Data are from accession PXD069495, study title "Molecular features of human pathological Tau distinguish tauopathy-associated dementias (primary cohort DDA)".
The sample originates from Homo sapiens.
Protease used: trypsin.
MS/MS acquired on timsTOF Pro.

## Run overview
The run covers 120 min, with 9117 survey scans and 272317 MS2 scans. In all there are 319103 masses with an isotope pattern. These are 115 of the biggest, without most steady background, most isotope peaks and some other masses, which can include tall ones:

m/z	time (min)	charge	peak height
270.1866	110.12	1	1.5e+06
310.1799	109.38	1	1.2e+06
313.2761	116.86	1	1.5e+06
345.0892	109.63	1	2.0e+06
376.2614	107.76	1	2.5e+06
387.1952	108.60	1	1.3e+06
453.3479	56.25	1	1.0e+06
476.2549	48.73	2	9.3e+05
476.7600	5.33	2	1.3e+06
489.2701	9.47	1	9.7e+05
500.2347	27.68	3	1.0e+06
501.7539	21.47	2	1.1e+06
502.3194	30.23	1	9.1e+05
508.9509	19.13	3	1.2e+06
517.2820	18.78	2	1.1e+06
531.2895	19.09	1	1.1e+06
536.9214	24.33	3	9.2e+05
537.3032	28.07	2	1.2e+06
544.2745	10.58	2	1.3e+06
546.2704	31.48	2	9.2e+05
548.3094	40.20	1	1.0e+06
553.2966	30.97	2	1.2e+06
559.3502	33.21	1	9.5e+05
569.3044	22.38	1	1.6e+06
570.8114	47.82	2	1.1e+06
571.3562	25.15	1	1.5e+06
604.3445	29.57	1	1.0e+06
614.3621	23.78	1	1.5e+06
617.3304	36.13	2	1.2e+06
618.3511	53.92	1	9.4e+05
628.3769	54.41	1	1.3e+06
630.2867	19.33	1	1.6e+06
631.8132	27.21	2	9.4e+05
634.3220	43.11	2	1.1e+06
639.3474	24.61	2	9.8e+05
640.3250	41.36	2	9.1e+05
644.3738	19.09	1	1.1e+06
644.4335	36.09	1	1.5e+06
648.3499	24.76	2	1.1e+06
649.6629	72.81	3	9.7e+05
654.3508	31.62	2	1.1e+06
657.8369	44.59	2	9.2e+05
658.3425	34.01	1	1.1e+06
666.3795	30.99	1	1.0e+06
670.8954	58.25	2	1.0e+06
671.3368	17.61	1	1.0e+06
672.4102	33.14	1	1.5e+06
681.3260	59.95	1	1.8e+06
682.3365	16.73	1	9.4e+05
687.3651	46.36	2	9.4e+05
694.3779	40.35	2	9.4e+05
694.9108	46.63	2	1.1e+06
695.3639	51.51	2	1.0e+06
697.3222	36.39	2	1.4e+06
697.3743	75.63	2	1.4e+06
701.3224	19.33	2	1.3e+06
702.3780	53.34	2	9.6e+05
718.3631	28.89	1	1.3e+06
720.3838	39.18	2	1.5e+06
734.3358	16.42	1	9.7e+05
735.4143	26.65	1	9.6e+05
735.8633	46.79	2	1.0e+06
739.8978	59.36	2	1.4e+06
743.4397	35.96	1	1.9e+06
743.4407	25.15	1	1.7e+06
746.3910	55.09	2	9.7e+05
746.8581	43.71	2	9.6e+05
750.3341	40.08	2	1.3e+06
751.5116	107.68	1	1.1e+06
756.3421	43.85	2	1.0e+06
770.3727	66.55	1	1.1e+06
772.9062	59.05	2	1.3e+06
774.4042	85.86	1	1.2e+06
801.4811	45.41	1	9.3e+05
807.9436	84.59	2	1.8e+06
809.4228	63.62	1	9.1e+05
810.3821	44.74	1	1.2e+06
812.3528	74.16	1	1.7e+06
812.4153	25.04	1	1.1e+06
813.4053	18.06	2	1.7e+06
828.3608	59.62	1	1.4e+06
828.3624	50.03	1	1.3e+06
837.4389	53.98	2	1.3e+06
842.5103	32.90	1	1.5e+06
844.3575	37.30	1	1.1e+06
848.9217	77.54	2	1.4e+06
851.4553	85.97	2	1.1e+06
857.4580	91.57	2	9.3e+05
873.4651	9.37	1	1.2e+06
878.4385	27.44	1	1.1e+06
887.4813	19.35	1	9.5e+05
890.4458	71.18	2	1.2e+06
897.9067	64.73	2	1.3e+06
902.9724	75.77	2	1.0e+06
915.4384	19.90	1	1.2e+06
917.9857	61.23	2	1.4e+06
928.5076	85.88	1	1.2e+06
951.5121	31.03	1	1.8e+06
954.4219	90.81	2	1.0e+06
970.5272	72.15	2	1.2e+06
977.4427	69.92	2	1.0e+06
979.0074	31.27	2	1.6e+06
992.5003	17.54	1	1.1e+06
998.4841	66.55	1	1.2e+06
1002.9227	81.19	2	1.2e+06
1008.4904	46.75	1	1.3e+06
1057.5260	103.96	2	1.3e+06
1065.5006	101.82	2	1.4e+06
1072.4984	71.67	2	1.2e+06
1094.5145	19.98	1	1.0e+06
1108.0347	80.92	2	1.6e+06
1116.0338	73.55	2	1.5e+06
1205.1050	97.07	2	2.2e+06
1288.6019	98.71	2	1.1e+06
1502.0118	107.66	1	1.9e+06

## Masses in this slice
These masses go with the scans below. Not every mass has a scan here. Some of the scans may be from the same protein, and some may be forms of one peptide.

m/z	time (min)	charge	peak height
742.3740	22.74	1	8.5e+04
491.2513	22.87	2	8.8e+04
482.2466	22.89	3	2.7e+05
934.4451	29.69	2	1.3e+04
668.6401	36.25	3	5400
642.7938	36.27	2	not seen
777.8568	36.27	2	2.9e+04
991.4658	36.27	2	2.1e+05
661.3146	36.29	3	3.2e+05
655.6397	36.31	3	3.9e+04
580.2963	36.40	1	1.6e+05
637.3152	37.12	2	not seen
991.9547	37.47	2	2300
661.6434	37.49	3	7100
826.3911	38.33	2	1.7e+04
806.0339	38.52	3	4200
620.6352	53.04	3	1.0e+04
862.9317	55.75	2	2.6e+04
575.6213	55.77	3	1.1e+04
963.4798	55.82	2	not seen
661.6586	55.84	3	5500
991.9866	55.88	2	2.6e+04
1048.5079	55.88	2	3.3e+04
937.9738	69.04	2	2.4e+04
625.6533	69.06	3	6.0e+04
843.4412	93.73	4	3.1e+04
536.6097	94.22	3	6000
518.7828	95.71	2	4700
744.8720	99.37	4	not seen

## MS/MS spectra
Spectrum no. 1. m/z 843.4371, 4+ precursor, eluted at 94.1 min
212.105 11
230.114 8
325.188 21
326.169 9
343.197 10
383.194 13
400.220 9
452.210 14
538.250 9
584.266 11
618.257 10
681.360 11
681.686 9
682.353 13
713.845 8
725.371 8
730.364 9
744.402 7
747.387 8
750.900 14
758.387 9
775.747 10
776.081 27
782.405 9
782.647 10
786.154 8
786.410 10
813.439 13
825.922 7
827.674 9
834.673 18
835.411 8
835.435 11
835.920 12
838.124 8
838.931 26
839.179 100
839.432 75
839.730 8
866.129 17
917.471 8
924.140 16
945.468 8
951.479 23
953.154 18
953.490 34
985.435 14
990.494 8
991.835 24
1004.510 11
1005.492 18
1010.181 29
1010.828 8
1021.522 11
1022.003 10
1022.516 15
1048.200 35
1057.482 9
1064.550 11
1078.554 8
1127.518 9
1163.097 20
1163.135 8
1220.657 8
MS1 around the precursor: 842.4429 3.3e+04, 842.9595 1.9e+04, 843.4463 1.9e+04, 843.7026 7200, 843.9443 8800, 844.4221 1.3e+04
Suggested sequence: QTIGNSC[+71.0371]GTIGLIHAVANNQDKLGFEDGSVLK
Confidence in the match: good, 90%
Fragment ions: 747.387 y7 | 951.479 y9 | 1064.550 y10 | 917.471 y17^2 | 1021.522 y19^2 | 775.747 y22^3 | 813.439 y23^3 | 866.129 y25^3 | 924.140 y26^3 | 953.154 y27^3 | 1010.181 y29^3 | 786.154 y30^4 | 230.114 b2 | 343.197 b3 | 400.220 b4 | 730.364 y7-NH3 | 212.105 b2-H2O | 325.188 b3-H2O | 326.169 b3-NH3 | 383.194 b4-NH3 | 584.266 b6-NH3 | 725.371 b14-NH3^2 | 838.931 prec-H2O^4 | 839.179 prec-NH3^4 | 776.081 y22^3 13C | 786.410 y30^4 13C | 839.432 prec-NH3^4 13C | 953.490 y27^3 13C

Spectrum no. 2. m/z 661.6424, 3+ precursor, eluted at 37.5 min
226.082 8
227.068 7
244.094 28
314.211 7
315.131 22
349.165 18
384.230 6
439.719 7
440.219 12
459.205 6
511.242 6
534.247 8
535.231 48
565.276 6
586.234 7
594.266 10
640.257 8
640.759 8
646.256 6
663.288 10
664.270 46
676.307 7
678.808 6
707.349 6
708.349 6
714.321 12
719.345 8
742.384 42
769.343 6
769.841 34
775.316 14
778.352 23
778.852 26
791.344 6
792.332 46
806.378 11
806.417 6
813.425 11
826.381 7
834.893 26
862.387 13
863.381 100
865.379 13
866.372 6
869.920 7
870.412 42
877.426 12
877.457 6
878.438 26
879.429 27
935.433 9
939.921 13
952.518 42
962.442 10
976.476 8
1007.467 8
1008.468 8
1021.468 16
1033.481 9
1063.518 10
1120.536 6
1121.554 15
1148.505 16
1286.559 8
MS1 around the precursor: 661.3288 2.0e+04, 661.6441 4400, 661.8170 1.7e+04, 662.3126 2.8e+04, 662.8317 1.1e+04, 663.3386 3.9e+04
Suggested sequence: NEAIQAAHDAVAQEGQ[+0.9840]C[+71.0371]R
Confidence in the match: good, 95%
Fragment ions: 349.165 y2 | 535.231 y4 | 664.270 y5 | 792.332 y6 | 863.381 y7 | 962.442 y8 | 1033.481 y9 | 1148.505 y10 | 678.808 y12^2 | 714.321 y13^2 | 778.352 y14^2 | 834.893 y15^2 | 870.412 y16^2 | 244.094 b2 | 315.131 b3 | 1021.468 b10 | 511.242 b10^2 | 1120.536 b11 | 646.256 y5-H2O | 775.316 y6-NH3 | 769.343 y14-H2O^2 | 769.841 y14-NH3^2 | 826.381 y15-NH3^2 | 226.082 b2-H2O | 227.068 b2-NH3 | 778.852 y14^2 13C

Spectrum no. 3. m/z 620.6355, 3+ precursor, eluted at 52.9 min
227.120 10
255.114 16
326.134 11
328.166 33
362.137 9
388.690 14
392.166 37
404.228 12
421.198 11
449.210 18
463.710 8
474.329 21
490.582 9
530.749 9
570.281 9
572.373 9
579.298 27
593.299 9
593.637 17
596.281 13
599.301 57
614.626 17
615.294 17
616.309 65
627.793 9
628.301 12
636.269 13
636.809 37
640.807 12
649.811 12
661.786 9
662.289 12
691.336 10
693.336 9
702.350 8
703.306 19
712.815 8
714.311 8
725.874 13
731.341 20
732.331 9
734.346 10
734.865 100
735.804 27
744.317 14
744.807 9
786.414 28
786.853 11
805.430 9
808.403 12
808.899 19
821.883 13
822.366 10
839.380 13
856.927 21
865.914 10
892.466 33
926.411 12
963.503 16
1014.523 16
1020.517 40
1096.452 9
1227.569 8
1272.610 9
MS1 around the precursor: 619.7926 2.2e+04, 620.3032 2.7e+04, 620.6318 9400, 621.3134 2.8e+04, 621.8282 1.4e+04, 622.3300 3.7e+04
Suggested sequence: M[+15.9949]PFPVN[+0.9840]HGASSEDTLLK
Confidence in the match: firm, 99%
Fragment ions: 474.329 y4 | 805.430 y7 | 892.466 y8 | 963.503 y9 | 1020.517 y10 | 579.298 y11^2 | 1272.610 y12 | 636.809 y12^2 | 734.865 y14^2 | 808.403 y15^2 | 856.927 y16^2 | 392.166 b3 | 703.306 b6 | 636.269 b12^2 | 744.317 b14^2 | 627.793 y12-H2O^2 | 628.301 y12-NH3^2 | 725.874 y14-H2O^2 | 328.166 b3-CH4SO | 570.281 b5-H2O | 822.366 b7-H2O | 735.804 b14-NH3^2 | 599.301 prec-CH4SO^3 | 614.626 prec-H2O^3 | 693.336 int. PFPVN[+0.9840]H | 808.899 y15^2 13C

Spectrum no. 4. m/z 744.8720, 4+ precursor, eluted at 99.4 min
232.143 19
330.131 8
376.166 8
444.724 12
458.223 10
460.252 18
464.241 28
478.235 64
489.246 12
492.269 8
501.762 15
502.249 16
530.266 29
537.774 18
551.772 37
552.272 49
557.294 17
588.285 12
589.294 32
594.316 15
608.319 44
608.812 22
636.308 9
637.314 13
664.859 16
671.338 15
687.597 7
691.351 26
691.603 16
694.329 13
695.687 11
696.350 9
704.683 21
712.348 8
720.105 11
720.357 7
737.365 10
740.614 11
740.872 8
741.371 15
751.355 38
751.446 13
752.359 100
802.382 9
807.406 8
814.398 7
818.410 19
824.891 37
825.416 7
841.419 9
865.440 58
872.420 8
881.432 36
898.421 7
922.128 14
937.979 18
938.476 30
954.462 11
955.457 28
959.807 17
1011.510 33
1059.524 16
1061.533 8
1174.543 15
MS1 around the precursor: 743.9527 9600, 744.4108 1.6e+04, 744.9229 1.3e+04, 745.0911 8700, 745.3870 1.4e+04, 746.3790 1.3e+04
Suggested sequence: VDDKVNFHFILFNNVDGHLYELDGR
Confidence in the match: firm, 99%
Fragment ions: 232.143 y2 | 460.252 y4 | 589.294 y5 | 752.359 y6 | 865.440 y7 | 501.762 y8^2 | 1059.524 y9 | 530.266 y9^2 | 1174.543 y10 | 637.314 y11^2 | 694.329 y12^2 | 751.355 y13^2 | 824.891 y14^2 | 881.432 y15^2 | 937.979 y16^2 | 1011.510 y17^2 | 720.357 y18^3 | 807.406 y20^3 | 691.351 y23^4 | 959.807 y24^3 | 720.105 y24^4 | 330.131 b3 | 458.223 b4 | 557.294 b5 | 671.338 b6 | 818.410 b7 | 955.457 b8 | 478.235 b8^2 | 551.772 b9^2 | 608.319 b10^2 | 664.859 b11^2 | 704.683 b18^3 | 872.420 y15-H2O^2 | 740.614 prec-NH3^4 | 376.166 int. FNN | 489.246 int. LFNN | 552.272 b9^2 13C | 691.603 y23^4 13C | 938.476 y16^2 13C

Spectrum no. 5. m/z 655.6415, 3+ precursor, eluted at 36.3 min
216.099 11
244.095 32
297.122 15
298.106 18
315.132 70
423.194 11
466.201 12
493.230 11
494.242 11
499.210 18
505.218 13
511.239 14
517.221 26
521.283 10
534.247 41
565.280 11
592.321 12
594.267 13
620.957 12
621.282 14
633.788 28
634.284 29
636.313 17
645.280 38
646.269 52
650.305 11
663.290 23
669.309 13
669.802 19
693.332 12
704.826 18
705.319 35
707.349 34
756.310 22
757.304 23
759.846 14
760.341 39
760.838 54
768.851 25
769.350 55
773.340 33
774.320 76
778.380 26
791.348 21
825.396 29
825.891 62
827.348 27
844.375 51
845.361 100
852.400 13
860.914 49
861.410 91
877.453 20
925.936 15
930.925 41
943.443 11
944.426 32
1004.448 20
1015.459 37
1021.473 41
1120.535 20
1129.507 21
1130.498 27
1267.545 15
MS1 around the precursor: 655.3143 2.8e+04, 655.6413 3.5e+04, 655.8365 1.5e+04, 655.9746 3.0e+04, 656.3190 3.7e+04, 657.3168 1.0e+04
Suggested sequence: no peptide assigned

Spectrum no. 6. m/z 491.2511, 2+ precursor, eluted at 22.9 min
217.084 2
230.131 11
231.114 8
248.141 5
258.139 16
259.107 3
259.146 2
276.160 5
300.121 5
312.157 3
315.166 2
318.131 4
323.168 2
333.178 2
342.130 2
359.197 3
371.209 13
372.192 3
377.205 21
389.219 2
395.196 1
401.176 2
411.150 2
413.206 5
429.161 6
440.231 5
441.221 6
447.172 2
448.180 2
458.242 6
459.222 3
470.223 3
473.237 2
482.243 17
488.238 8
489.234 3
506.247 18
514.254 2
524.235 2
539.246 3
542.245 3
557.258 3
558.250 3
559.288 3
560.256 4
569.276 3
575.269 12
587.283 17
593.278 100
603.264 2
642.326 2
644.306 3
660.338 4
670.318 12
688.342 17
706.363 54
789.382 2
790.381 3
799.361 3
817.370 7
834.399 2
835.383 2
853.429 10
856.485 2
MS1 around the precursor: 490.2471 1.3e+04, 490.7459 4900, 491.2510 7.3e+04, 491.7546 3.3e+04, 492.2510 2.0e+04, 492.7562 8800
Suggested sequence: QFLSETEK
Confidence in the match: firm, 99%
Fragment ions: 377.205 y3 | 506.247 y4 | 593.278 y5 | 706.363 y6 | 853.429 y7 | 389.219 b3 | 835.383 b7 | 359.197 y3-H2O | 488.238 y4-H2O | 575.269 y5-H2O | 259.107 b2-NH3 | 371.209 b3-H2O | 372.192 b3-NH3 | 458.242 b4-H2O | 459.222 b4-NH3 | 587.283 b5-H2O | 817.370 b7-H2O | 248.141 a2 | 482.243 prec-H2O^2 | 217.084 int. SE | 300.121 int. SET-H2O | 318.131 int. SET | 447.172 int. SETE

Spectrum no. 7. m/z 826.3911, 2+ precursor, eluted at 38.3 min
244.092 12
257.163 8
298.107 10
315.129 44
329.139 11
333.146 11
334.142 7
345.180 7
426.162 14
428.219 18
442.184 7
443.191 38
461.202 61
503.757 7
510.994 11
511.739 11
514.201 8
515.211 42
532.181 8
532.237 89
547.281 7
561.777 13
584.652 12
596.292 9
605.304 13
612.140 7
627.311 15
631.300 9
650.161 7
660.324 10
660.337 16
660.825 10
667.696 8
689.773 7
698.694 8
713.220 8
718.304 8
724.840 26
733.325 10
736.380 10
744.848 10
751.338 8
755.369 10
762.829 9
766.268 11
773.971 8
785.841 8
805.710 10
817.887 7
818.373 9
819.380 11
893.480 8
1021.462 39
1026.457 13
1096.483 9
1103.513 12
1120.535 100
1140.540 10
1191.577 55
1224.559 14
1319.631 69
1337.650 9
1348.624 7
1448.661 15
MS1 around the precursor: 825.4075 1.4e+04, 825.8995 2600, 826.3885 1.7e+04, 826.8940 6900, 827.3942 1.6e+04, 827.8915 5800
Compared with scan 2, the neutral mass is about 331.14 Da lighter. Shared peaks include that scan's b2, b3, b10 and b11. Moved by the same mass: scan 2's y6 to 461.202 (y4 here), y7 to 532.237 (y5 here), y8 to 631.300 (y6 here).
Suggested sequence: NEAIQAAHDAVAQEGQ
Confidence in the match: firm, 99%
Fragment ions: 333.146 y3 | 461.202 y4 | 532.237 y5 | 631.300 y6 | 1096.483 y11 | 1224.559 y12 | 1337.650 y13 | 244.092 b2 | 315.129 b3 | 428.219 b4 | 627.311 b6 | 1021.462 b10 | 1120.535 b11 | 1191.577 b12 | 596.292 b12^2 | 1319.631 b13 | 660.324 b13^2 | 1448.661 b14 | 724.840 b14^2 | 443.191 y4-H2O | 515.211 y5-NH3 | 298.107 b3-NH3 | 818.373 b8-NH3 | 1103.513 b11-NH3 | 744.848 b15-NH3^2 | 817.887 prec-NH3^2 | 660.825 b13^2 13C

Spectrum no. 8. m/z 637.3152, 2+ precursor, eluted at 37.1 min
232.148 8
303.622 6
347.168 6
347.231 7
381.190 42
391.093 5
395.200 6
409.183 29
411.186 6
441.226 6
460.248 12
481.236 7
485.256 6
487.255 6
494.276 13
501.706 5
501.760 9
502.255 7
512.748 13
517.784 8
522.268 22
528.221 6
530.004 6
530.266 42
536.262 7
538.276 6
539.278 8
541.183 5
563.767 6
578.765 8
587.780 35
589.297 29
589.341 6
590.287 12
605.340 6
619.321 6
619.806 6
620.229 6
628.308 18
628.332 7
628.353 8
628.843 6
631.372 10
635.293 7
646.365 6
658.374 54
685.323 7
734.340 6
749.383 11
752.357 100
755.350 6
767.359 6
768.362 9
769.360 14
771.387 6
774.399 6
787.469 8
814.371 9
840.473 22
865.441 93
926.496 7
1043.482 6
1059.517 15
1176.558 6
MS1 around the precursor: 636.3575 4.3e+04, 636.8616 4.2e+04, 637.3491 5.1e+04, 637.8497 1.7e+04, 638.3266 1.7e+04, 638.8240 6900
Compared with scan 4, the neutral mass is about 1702.84 Da lighter. Recurring here: that scan's y4, y5, y6, y7, y8^2, y9 and y9^2.
Suggested sequence: VDGHLYELDGR
Confidence in the match: firm, 99%
Fragment ions: 347.168 y3 | 460.248 y4 | 589.297 y5 | 752.357 y6 | 865.441 y7 | 501.760 y8^2 | 1059.517 y9 | 530.266 y9^2 | 587.780 y10^2 | 409.183 b4 | 522.268 b5 | 685.323 b6 | 814.371 b7 | 734.340 y6-H2O | 578.765 y10-H2O^2 | 512.748 b9-H2O^2 | 381.190 a4 | 494.276 a5 | 628.308 prec-H2O^2

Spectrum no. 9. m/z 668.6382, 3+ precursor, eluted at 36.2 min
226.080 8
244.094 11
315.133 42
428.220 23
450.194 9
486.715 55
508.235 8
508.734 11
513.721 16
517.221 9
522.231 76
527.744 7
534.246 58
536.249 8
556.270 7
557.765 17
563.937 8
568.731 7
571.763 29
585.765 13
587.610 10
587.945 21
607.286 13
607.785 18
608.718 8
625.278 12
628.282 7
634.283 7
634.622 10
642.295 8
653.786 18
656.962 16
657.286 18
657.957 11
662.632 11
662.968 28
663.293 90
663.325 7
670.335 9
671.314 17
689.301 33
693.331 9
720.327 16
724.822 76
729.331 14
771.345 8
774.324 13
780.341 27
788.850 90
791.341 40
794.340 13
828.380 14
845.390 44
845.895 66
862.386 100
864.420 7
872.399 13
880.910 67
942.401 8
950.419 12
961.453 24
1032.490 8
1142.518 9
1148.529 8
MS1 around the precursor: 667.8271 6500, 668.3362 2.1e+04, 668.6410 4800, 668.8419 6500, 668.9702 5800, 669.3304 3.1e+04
Relative to scan 2, this peptide measures about 20.99 Da heavier. The peaks in common include that scan's b2 and b3. Shifted by that mass, divided by the ion's charge: that scan's y12^2 to 689.301, y13^2 to 724.822, y14^2 to 788.850, y15^2 to 845.390, y16^2 to 880.910.
Suggested sequence: NEAIQAAHDAVAQEGQC[+71.0371]R and a sodium ion in place of a proton (+21.982 Da), position not fixed by the fragments
Confidence in the match: good, 90%
Fragment ions: 534.246 y4 | 663.293 y5 | 791.341 y6 | 862.386 y7 | 961.453 y8 | 1032.490 y9 | 653.786 y11^2 | 689.301 y12^2 | 724.822 y13^2 | 788.850 y14^2 | 845.390 y15^2 | 880.910 y16^2 | 587.610 y16^3 | 244.094 b2 | 315.133 b3 | 428.220 b4 | 556.270 b5 | 486.715 b9^2 | 522.231 b10^2 | 1142.518 b11 | 571.763 b11^2 | 607.286 b12^2 | 671.314 b13^2 | 828.380 b16^2 | 517.221 y4-NH3 | 774.324 y6-NH3 | 508.235 y9-NH3^2 | 780.341 y14-NH3^2 | 872.399 y16-NH3^2 | 226.080 b2-H2O | 513.721 b10-NH3^2 | 662.632 prec-H2O^3 | 662.968 prec-NH3^3 | 587.945 y16^3 13C | 607.785 b12^2 13C | 845.895 y15^2 13C

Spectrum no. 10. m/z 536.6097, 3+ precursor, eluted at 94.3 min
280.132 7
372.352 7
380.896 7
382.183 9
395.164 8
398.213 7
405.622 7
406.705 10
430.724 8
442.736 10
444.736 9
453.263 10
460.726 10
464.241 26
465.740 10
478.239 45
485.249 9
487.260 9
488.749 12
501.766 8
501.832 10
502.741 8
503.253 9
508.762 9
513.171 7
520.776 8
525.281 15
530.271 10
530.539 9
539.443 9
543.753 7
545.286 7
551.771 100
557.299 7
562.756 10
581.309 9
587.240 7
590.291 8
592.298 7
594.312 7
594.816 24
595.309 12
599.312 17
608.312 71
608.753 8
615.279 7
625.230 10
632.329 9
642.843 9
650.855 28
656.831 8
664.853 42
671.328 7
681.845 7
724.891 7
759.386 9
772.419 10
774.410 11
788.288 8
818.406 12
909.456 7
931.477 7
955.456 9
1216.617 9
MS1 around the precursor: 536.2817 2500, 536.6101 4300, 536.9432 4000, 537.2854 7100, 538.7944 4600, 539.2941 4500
Against scan 4, the neutral mass is about 1368.65 Da lighter. Recurring here: that scan's b5, b6, b7, b8, b8^2, b9^2, b10^2 and b11^2.
Suggested sequence: VDDKVNFHFILFN
Confidence in the match: firm, 99%
Fragment ions: 280.132 y2 | 557.299 b5 | 671.328 b6 | 818.406 b7 | 955.456 b8 | 478.239 b8^2 | 551.771 b9^2 | 608.312 b10^2 | 664.853 b11^2 | 599.312 b10-H2O^2 | 545.286 int. FHFI

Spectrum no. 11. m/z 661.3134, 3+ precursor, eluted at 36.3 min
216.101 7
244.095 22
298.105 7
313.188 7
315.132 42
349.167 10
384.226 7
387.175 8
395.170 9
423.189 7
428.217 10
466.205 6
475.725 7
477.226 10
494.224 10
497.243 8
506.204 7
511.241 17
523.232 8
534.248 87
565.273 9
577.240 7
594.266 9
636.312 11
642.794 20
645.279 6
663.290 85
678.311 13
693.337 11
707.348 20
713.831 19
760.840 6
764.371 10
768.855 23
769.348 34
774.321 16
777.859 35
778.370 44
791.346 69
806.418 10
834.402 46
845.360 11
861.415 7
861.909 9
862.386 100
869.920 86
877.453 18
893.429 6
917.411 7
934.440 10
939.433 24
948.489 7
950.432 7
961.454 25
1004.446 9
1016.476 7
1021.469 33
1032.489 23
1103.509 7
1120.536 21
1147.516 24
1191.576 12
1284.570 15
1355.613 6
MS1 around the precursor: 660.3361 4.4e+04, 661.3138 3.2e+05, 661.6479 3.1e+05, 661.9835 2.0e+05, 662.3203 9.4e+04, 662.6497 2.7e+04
Compared with scan 2, the neutral mass is about 0.99 Da lighter. The peaks in common include that scan's b2, b3, b10, b10^2, b11 and y2. Moved by the same mass: that scan's y4 to 534.248, y5 to 663.290, y6 to 791.346, y7 to 862.386, y8 to 961.454.
Suggested sequence: NEAIQAAHDAVAQEGQC[+71.0371]R
Confidence in the match: firm, 99%
Fragment ions: 349.167 y2 | 477.226 y3 | 534.248 y4 | 663.290 y5 | 791.346 y6 | 862.386 y7 | 961.454 y8 | 1032.489 y9 | 1147.516 y10 | 1284.570 y11 | 642.794 y11^2 | 1355.613 y12 | 678.311 y12^2 | 713.831 y13^2 | 777.859 y14^2 | 834.402 y15^2 | 869.920 y16^2 | 934.440 y17^2 | 244.095 b2 | 315.132 b3 | 428.217 b4 | 950.432 b9 | 475.725 b9^2 | 1021.469 b10 | 511.241 b10^2 | 1120.536 b11 | 1191.576 b12 | 645.279 y5-H2O | 774.321 y6-NH3 | 387.175 y6-H2O^2 | 845.360 y7-NH3 | 423.189 y7-NH3^2 | 768.855 y14-H2O^2 | 769.348 y14-NH3^2 | 861.415 y16-NH3^2 | 298.105 b3-NH3 | 1004.446 b10-NH3 | 1103.509 b11-NH3 | 216.101 a2 | 313.188 int. AIQ | 384.226 int. AIQA | 395.170 int. AAHD | 861.909 y16-NH3^2 13C

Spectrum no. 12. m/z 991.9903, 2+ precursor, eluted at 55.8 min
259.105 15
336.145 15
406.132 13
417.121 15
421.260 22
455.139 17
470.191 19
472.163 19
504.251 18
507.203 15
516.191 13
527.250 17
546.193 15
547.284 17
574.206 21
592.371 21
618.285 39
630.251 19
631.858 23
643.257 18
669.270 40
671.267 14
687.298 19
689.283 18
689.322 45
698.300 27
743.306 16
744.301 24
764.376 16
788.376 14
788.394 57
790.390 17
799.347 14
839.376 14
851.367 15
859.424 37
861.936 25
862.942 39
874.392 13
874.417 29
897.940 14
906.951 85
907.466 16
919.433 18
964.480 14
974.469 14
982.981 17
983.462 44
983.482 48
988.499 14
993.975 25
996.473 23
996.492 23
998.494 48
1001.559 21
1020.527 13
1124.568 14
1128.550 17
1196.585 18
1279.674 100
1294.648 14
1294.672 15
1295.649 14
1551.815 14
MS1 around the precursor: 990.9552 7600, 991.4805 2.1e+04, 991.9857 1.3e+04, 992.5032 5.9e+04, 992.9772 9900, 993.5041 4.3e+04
Suggested sequence: GNSC[+71.0371]GTIGLIHAVANNQDK
Confidence in the match: firm, 99%
Fragment ions: 504.251 y4 | 618.285 y5 | 689.322 y6 | 788.394 y7 | 859.424 y8 | 996.492 y9 | 1279.674 y12 | 862.942 y16^2 | 259.105 b3 | 874.417 b9 | 1124.568 b11 | 1294.648 b13 | 897.940 y17-NH3^2 | 472.163 b5-H2O | 743.306 b8-H2O | 744.301 b8-NH3 | 982.981 prec-H2O^2 | 983.482 prec-NH3^2 | 421.260 int. GLIH | 1295.649 b13 13C

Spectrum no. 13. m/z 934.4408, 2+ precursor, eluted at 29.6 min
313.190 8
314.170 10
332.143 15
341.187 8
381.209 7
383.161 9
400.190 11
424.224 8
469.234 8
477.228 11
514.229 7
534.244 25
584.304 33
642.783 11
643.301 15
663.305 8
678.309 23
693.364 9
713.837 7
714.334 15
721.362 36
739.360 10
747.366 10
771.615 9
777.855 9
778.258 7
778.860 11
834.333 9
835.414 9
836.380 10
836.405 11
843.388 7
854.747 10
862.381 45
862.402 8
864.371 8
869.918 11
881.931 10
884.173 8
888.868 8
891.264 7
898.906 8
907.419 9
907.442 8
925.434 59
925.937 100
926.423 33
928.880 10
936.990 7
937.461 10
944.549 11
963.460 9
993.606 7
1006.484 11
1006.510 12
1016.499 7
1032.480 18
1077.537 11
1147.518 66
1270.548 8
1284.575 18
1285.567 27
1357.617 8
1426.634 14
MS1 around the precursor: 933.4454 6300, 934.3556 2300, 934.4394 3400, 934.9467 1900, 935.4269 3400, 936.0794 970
Relative to scan 11, this peptide measures about 114.05 Da lighter. Recurring here: that scan's y9, y10, y11, y11^2, y12^2, y13^2, y14^2 and y16^2. Moved by the same mass: that scan's b4 to 314.170 (b3 here), b9 to 836.380 (b8 here), b10 to 907.419 (b9 here), b11 to 1006.484 (b10 here), b12 to 1077.537 (b11 here).
Suggested sequence: EAIQAAHDAVAQEGQC[+71.0371]R
Confidence in the match: firm, 99%
Fragment ions: 477.228 y3 | 534.244 y4 | 862.381 y7 | 1032.480 y9 | 1147.518 y10 | 1284.575 y11 | 642.783 y11^2 | 678.309 y12^2 | 1426.634 y13 | 713.837 y13^2 | 777.855 y14^2 | 869.918 y16^2 | 314.170 b3 | 584.304 b6 | 721.362 b7 | 836.380 b8 | 907.419 b9 | 1006.484 b10 | 1077.537 b11 | 332.143 y2-NH3 | 424.224 b4-H2O | 693.364 a7 | 925.434 prec-H2O^2 | 925.937 prec-NH3^2 | 1285.567 y11 13C

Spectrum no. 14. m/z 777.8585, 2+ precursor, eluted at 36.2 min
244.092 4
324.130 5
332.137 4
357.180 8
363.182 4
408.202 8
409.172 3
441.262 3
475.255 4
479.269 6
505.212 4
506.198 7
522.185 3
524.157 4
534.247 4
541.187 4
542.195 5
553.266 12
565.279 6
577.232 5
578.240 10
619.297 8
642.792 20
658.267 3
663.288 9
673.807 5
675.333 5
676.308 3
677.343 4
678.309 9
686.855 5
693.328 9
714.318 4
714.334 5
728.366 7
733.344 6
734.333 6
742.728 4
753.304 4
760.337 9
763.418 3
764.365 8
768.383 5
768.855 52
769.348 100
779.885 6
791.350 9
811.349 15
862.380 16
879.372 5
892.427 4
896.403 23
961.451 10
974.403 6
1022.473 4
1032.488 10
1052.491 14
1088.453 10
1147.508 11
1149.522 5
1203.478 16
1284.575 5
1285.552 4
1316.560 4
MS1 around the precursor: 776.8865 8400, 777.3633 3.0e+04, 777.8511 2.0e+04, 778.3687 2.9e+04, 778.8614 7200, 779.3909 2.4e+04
Relative to scan 13, this peptide measures about 313.16 Da lighter. The peaks in common include that scan's y4, y7, y9, y10, y11, y11^2 and y12^2. Moved by the same mass: scan 13's b7 to 408.202 (b4 here), b10 to 693.328 (b7 here), b11 to 764.365 (b8 here).
Suggested sequence: QAAHDAVAQEGQC[+71.0371]R
Confidence in the match: firm, 99%
Fragment ions: 534.247 y4 | 663.288 y5 | 791.350 y6 | 862.380 y7 | 961.451 y8 | 1032.488 y9 | 1147.508 y10 | 1284.575 y11 | 642.792 y11^2 | 678.309 y12^2 | 408.202 b4 | 693.328 b7 | 764.365 b8 | 892.427 b9 | 332.137 y2-NH3 | 505.212 b5-H2O | 506.198 b5-NH3 | 577.232 b6-NH3 | 676.308 b7-NH3 | 768.855 prec-H2O^2 | 769.348 prec-NH3^2 | 324.130 int. AHD

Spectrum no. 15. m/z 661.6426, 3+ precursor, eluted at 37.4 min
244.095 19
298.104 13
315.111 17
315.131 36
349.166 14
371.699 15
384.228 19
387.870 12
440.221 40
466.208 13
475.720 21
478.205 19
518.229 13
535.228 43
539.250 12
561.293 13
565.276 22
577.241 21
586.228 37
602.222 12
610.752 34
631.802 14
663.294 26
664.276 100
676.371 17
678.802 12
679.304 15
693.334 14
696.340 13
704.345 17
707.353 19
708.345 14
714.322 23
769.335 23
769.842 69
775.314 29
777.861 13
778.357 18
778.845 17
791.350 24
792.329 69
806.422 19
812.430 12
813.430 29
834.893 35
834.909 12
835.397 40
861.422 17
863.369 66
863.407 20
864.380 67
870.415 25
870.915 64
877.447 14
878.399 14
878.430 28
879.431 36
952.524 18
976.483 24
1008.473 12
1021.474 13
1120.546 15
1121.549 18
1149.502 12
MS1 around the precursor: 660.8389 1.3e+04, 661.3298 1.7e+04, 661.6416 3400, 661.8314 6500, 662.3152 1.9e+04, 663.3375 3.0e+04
The same precursor as scan 2 and at about the same time. Recurring here: that scan's y5, y6, y7, y12^2, y13^2, y14^2, y15^2 and y16^2.
Suggested sequence: NEAIQAAHDAVAQEGQ[+0.9840]C[+71.0371]R
Confidence in the match: firm, 99%
Fragment ions: 349.166 y2 | 478.205 y3 | 535.228 y4 | 664.276 y5 | 792.329 y6 | 863.369 y7 | 678.802 y12^2 | 714.322 y13^2 | 778.357 y14^2 | 834.893 y15^2 | 870.415 y16^2 | 244.095 b2 | 315.131 b3 | 835.397 b8 | 475.720 b9^2 | 1021.474 b10 | 1120.546 b11 | 775.314 y6-NH3 | 769.335 y14-H2O^2 | 769.842 y14-NH3^2 | 298.104 b3-NH3 | 539.250 b5-NH3 | 679.304 y12^2 13C | 864.380 y7 13C | 1121.549 b11 13C

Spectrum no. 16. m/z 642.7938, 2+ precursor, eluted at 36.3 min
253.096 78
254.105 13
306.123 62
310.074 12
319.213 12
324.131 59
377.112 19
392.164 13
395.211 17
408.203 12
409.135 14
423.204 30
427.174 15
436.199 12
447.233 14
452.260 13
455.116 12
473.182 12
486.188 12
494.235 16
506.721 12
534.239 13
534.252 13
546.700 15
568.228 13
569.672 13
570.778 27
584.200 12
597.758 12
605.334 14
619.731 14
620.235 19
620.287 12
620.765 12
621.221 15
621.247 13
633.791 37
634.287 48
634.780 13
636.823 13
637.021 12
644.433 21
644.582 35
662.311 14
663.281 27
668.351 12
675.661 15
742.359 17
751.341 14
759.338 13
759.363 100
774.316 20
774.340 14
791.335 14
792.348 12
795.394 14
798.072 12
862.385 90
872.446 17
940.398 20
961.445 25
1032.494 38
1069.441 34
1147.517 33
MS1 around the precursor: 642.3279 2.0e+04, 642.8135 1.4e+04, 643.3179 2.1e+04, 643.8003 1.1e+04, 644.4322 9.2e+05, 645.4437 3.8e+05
Compared with scan 14, this peptide measures about 270.13 Da lighter. The peaks in common include scan 14's y4, y5, y6, y7, y8, y9 and y10. Moved by the same mass: that scan's b7 to 423.204 (b4 here), b8 to 494.235 (b5 here).
Suggested sequence: HDAVAQEGQC[+71.0371]R
Confidence in the match: firm, 99%
Fragment ions: 534.239 y4 | 663.281 y5 | 791.335 y6 | 862.385 y7 | 961.445 y8 | 1032.494 y9 | 1147.517 y10 | 253.096 b2 | 324.131 b3 | 423.204 b4 | 494.235 b5 | 751.341 b7 | 774.316 y6-NH3 | 306.123 b3-H2O | 633.791 prec-H2O^2 | 634.287 prec-NH3^2

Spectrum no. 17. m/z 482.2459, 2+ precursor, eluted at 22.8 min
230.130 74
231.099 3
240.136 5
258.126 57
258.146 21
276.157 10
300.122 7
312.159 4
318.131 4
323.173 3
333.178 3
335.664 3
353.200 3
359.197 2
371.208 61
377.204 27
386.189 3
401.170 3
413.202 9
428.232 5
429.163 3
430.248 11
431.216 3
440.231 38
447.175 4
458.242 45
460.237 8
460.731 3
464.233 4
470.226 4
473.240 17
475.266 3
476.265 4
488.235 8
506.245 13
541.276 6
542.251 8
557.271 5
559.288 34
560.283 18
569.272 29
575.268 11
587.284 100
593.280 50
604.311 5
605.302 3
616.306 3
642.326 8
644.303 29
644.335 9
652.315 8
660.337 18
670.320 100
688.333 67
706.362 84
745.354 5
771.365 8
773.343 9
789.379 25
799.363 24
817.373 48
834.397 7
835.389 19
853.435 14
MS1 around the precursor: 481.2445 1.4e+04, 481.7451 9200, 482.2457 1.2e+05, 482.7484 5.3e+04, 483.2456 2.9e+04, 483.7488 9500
Suggested sequence: no confident match

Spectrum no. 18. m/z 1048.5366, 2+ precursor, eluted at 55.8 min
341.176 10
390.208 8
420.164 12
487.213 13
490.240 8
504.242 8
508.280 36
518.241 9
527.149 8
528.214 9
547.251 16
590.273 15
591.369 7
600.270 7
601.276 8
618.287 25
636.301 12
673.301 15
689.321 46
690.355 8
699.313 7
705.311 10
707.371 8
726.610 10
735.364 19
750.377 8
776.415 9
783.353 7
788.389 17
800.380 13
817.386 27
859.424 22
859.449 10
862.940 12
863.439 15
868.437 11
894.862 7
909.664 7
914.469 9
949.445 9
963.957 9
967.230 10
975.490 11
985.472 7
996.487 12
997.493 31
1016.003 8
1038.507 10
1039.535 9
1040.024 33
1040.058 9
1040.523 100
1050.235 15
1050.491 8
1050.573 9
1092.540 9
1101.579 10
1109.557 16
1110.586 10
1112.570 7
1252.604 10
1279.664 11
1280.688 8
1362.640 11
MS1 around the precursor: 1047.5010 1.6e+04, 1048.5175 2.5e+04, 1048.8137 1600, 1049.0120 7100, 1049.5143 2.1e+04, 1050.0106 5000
Relative to scan 12, this peptide measures about 113.09 Da heavier. The two peak together, so the shorter may have broken off the longer in the ion source. Recurring here: scan 12's y4, y5, y6, y7, y8, y9, y12 and y16^2.
Suggested sequence: IGNSC[+71.0371]GTIGLIHAVANNQDK
Confidence in the match: firm, 99%
Fragment ions: 504.242 y4 | 618.287 y5 | 689.321 y6 | 788.389 y7 | 859.424 y8 | 996.487 y9 | 1109.557 y10 | 1279.664 y12 | 862.940 y16^2 | 817.386 b8 | 975.490 b19^2 | 487.213 y4-NH3 | 600.270 y5-H2O | 1092.540 y10-NH3 | 528.214 b5-H2O | 1039.535 prec-H2O^2 | 1040.024 prec-NH3^2 | 863.439 y16^2 13C

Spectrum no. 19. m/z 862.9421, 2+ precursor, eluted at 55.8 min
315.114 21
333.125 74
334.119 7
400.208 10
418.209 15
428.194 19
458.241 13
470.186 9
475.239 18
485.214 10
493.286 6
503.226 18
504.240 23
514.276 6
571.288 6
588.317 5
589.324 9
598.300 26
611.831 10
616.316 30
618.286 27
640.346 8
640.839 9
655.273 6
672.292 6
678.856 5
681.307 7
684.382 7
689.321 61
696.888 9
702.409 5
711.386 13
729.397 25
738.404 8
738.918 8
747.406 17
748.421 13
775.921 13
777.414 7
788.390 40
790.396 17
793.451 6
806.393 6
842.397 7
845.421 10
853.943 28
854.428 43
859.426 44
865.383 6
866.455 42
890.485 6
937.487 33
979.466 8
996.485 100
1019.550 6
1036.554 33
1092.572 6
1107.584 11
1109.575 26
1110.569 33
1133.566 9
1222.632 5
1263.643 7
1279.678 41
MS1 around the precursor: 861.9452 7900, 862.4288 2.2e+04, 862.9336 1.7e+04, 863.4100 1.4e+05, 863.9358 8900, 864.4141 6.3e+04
Compared with scan 12, the neutral mass is about 258.10 Da lighter. Recurring here: that scan's y4, y5, y6, y7, y8, y9 and y12. Shifted by that mass: scan 12's b9 to 616.316 (b6 here), b11 to 866.455 (b8 here), b13 to 1036.554 (b10 here).
Suggested sequence: C[+71.0371]GTIGLIHAVANNQDK
Confidence in the match: firm, 99%
Fragment ions: 504.240 y4 | 618.286 y5 | 689.321 y6 | 788.390 y7 | 859.426 y8 | 996.485 y9 | 1109.575 y10 | 1222.632 y11 | 611.831 y11^2 | 1279.678 y12 | 640.346 y12^2 | 696.888 y13^2 | 747.406 y14^2 | 775.921 y15^2 | 333.125 b3 | 503.226 b5 | 616.316 b6 | 729.397 b7 | 866.455 b8 | 937.487 b9 | 1036.554 b10 | 1107.584 b11 | 672.292 y6-NH3 | 842.397 y8-NH3 | 979.466 y9-NH3 | 738.404 y14-H2O^2 | 315.114 b3-H2O | 428.194 b4-H2O | 485.214 b5-H2O | 598.300 b6-H2O | 711.386 b7-H2O | 588.317 a6 | 853.943 prec-H2O^2 | 854.428 prec-NH3^2 | 1110.569 y10 13C

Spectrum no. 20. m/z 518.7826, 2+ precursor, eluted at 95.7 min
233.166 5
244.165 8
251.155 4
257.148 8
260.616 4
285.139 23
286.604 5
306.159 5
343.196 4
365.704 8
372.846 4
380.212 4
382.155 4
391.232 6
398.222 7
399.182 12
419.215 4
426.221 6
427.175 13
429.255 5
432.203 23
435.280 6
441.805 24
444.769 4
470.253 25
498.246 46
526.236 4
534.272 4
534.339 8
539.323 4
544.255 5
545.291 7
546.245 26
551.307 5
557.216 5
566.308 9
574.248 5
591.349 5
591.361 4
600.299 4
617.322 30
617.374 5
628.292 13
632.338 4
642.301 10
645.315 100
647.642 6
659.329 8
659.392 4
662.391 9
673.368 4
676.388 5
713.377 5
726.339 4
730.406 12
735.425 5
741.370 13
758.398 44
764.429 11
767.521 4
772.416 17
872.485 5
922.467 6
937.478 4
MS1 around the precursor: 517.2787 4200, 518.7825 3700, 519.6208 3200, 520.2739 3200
Suggested sequence: VNFHFILF
Confidence in the match: firm, 98%
Fragment ions: 539.323 y4 | 676.388 y5 | 498.246 b4 | 645.315 b5 | 758.398 b6 | 628.292 b5-NH3 | 741.370 b6-NH3 | 470.253 a4 | 617.322 a5 | 730.406 a6 | 432.203 int. FHF | 545.291 int. FHFI | 546.245 int. NFHF

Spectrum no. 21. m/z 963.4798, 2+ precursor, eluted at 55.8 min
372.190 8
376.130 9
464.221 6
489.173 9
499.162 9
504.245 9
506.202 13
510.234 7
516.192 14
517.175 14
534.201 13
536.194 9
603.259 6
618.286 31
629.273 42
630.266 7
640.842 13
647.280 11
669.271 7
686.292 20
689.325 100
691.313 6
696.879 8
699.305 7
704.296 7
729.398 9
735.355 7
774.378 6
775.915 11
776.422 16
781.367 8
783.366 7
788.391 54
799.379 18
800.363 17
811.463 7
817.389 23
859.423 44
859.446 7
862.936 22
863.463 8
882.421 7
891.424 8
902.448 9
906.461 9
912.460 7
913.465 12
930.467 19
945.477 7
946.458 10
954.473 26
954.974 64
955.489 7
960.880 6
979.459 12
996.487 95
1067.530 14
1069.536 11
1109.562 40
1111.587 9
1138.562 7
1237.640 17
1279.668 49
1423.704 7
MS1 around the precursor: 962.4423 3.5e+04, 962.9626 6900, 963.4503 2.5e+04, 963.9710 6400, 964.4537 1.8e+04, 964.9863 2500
Relative to scan 12, the neutral mass is about 57.02 Da lighter. The peaks in common include scan 12's y4, y5, y6, y7, y8, y9, y12 and y16^2. Moved by the same mass: scan 12's b9 to 817.389 (b8 here), b11 to 1067.530 (b10 here), b13 to 1237.640 (b12 here).
Suggested sequence: NSC[+71.0371]GTIGLIHAVANNQDK
Confidence in the match: firm, 99%
Fragment ions: 504.245 y4 | 618.286 y5 | 689.325 y6 | 788.391 y7 | 859.423 y8 | 996.487 y9 | 1109.562 y10 | 1279.668 y12 | 696.879 y13^2 | 775.915 y15^2 | 862.936 y16^2 | 906.461 y17^2 | 376.130 b3 | 534.201 b5 | 647.280 b6 | 704.296 b7 | 817.389 b8 | 930.467 b9 | 1067.530 b10 | 1138.562 b11 | 1237.640 b12 | 372.190 y3-H2O | 979.459 y9-NH3 | 516.192 b5-H2O | 517.175 b5-NH3 | 629.273 b6-H2O | 630.266 b6-NH3 | 686.292 b7-H2O | 799.379 b8-H2O | 800.363 b8-NH3 | 912.460 b9-H2O | 506.202 a5 | 954.473 prec-H2O^2 | 954.974 prec-NH3^2 | 776.422 y15^2 13C

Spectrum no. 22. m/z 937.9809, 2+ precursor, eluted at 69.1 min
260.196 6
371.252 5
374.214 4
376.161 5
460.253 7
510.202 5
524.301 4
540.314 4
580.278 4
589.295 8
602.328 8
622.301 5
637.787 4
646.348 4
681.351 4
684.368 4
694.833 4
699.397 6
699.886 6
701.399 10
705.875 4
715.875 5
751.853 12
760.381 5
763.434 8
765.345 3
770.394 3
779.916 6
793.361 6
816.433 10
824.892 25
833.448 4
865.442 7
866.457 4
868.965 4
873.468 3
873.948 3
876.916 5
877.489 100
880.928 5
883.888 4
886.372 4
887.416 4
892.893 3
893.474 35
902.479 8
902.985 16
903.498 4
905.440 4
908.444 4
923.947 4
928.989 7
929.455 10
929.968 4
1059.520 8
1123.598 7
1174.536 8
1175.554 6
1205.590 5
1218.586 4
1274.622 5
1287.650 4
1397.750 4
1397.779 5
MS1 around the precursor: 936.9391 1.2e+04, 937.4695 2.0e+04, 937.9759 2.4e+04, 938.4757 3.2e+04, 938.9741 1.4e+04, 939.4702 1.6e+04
Compared with scan 8, the neutral mass is about 601.33 Da heavier. Shared peaks include scan 8's y4, y5, y7 and y9. Shifted by that mass: scan 8's b5 to 1123.598 (b10 here).
Suggested sequence: ILFNNVDGHLYELDGR
Confidence in the match: firm, 99%
Fragment ions: 460.253 y4 | 589.295 y5 | 865.442 y7 | 1059.520 y9 | 1174.536 y10 | 824.892 y14^2 | 602.328 b5 | 701.399 b6 | 816.433 b7 | 1123.598 b10 | 684.368 b6-NH3 | 929.455 prec-NH3^2 | 376.161 int. FNN

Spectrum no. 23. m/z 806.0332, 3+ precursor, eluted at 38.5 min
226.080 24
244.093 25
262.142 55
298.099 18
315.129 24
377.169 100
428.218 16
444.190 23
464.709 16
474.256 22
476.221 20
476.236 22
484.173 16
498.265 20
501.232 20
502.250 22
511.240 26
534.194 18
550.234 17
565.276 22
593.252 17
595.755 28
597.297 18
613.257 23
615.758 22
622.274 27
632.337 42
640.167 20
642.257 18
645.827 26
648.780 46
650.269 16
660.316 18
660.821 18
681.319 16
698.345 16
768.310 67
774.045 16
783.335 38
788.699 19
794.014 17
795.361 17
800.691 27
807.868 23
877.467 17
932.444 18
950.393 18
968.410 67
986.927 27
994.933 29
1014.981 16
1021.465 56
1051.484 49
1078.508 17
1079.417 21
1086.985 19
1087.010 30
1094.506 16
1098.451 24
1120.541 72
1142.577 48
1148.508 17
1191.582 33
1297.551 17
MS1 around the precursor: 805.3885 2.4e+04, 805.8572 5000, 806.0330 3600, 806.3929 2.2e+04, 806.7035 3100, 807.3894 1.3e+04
Against scan 11, this peptide measures about 434.16 Da heavier. Recurring here: that scan's b2, b3, b4, b10, b10^2, b11 and b12. Shifted by that mass, divided by the ion's charge: that scan's y2 to 783.335 (y6 here), y4 to 968.410 (y8 here), y14^2 to 994.933 (y18^2 here), y15^2 to 1051.484 (y19^2 here), y16^2 to 1087.010 (y20^2 here).
Suggested sequence: NEAIQAAHDAVAQEGQC[+47.9847]RVDDK
Confidence in the match: fair, 80%
Fragment ions: 262.142 y2 | 377.169 y3 | 476.236 y4 | 632.337 y5 | 783.335 y6 | 968.410 y8 | 613.257 y10^2 | 648.780 y11^2 | 994.933 y18^2 | 1051.484 y19^2 | 1087.010 y20^2 | 244.093 b2 | 315.129 b3 | 428.218 b4 | 698.345 b7 | 1021.465 b10 | 511.240 b10^2 | 1120.541 b11 | 1191.582 b12 | 660.316 b13^2 | 950.393 y8-H2O | 1078.508 y20-NH3^2 | 226.080 b2-H2O | 298.099 b3-NH3 | 681.319 b7-NH3 | 660.821 b13^2 13C

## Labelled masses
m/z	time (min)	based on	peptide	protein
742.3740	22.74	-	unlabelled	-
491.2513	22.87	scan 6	QFLSETEK	UCHL1
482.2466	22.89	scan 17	unlabelled	-
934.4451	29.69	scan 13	EAIQAAHDAVAQEGQC[+71.0371]R	UCHL1
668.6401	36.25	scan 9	NEAIQAAHDAVAQEGQC[+71.0371]R + a sodium ion in place of a proton (+21.982 Da) (site open)	UCHL1
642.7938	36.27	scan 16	HDAVAQEGQC[+71.0371]R	UCHL1
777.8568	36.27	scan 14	QAAHDAVAQEGQC[+71.0371]R	UCHL1
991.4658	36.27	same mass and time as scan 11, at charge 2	NEAIQAAHDAVAQEGQC[+71.0371]R	UCHL1
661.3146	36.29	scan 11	NEAIQAAHDAVAQEGQC[+71.0371]R	UCHL1
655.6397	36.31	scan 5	unlabelled	-
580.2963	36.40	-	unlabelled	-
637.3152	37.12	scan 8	VDGHLYELDGR	UCHL1 (or a close relative)
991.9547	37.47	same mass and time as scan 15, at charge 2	NEAIQAAHDAVAQEGQ[+0.9840]C[+71.0371]R	UCHL1
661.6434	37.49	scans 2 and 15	NEAIQAAHDAVAQEGQ[+0.9840]C[+71.0371]R	UCHL1
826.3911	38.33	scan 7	NEAIQAAHDAVAQEGQ	UCHL1
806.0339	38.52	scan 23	NEAIQAAHDAVAQEGQC[+47.9847]RVDDK (uncertain)	UCHL1, if the peptide is right
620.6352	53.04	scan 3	M[+15.9949]PFPVN[+0.9840]HGASSEDTLLK	UCHL1
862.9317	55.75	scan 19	C[+71.0371]GTIGLIHAVANNQDK	UCHL1
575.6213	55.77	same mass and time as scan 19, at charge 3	C[+71.0371]GTIGLIHAVANNQDK	UCHL1
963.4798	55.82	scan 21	NSC[+71.0371]GTIGLIHAVANNQDK	UCHL1
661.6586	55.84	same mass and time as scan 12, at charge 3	GNSC[+71.0371]GTIGLIHAVANNQDK	UCHL1
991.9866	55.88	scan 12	GNSC[+71.0371]GTIGLIHAVANNQDK	UCHL1
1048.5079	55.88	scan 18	IGNSC[+71.0371]GTIGLIHAVANNQDK	UCHL1
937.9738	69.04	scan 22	ILFNNVDGHLYELDGR	UCHL1
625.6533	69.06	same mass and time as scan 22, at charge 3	ILFNNVDGHLYELDGR	UCHL1
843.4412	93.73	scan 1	QTIGNSC[+71.0371]GTIGLIHAVANNQDKLGFEDGSVLK	UCHL1
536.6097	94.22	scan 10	VDDKVNFHFILFN	UCHL1
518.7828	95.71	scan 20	VNFHFILF	UCHL1
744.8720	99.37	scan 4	VDDKVNFHFILFNNVDGHLYELDGR	UCHL1

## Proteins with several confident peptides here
- Scans 1, 2, 3, 4, 6, 7, 8, 9, 10, 11, 12, 13, 14, 15, 16, 18, 19, 20, 21 and 22: 17 peptides of Ubiquitin carboxyl-terminal hydrolase isozyme L1 (UCHL1, P09936). These scans cover residues 84-123 and 136-195 of its 223 residues. 1 of the peptides could also come from a close relative. Scan 23 may belong here too.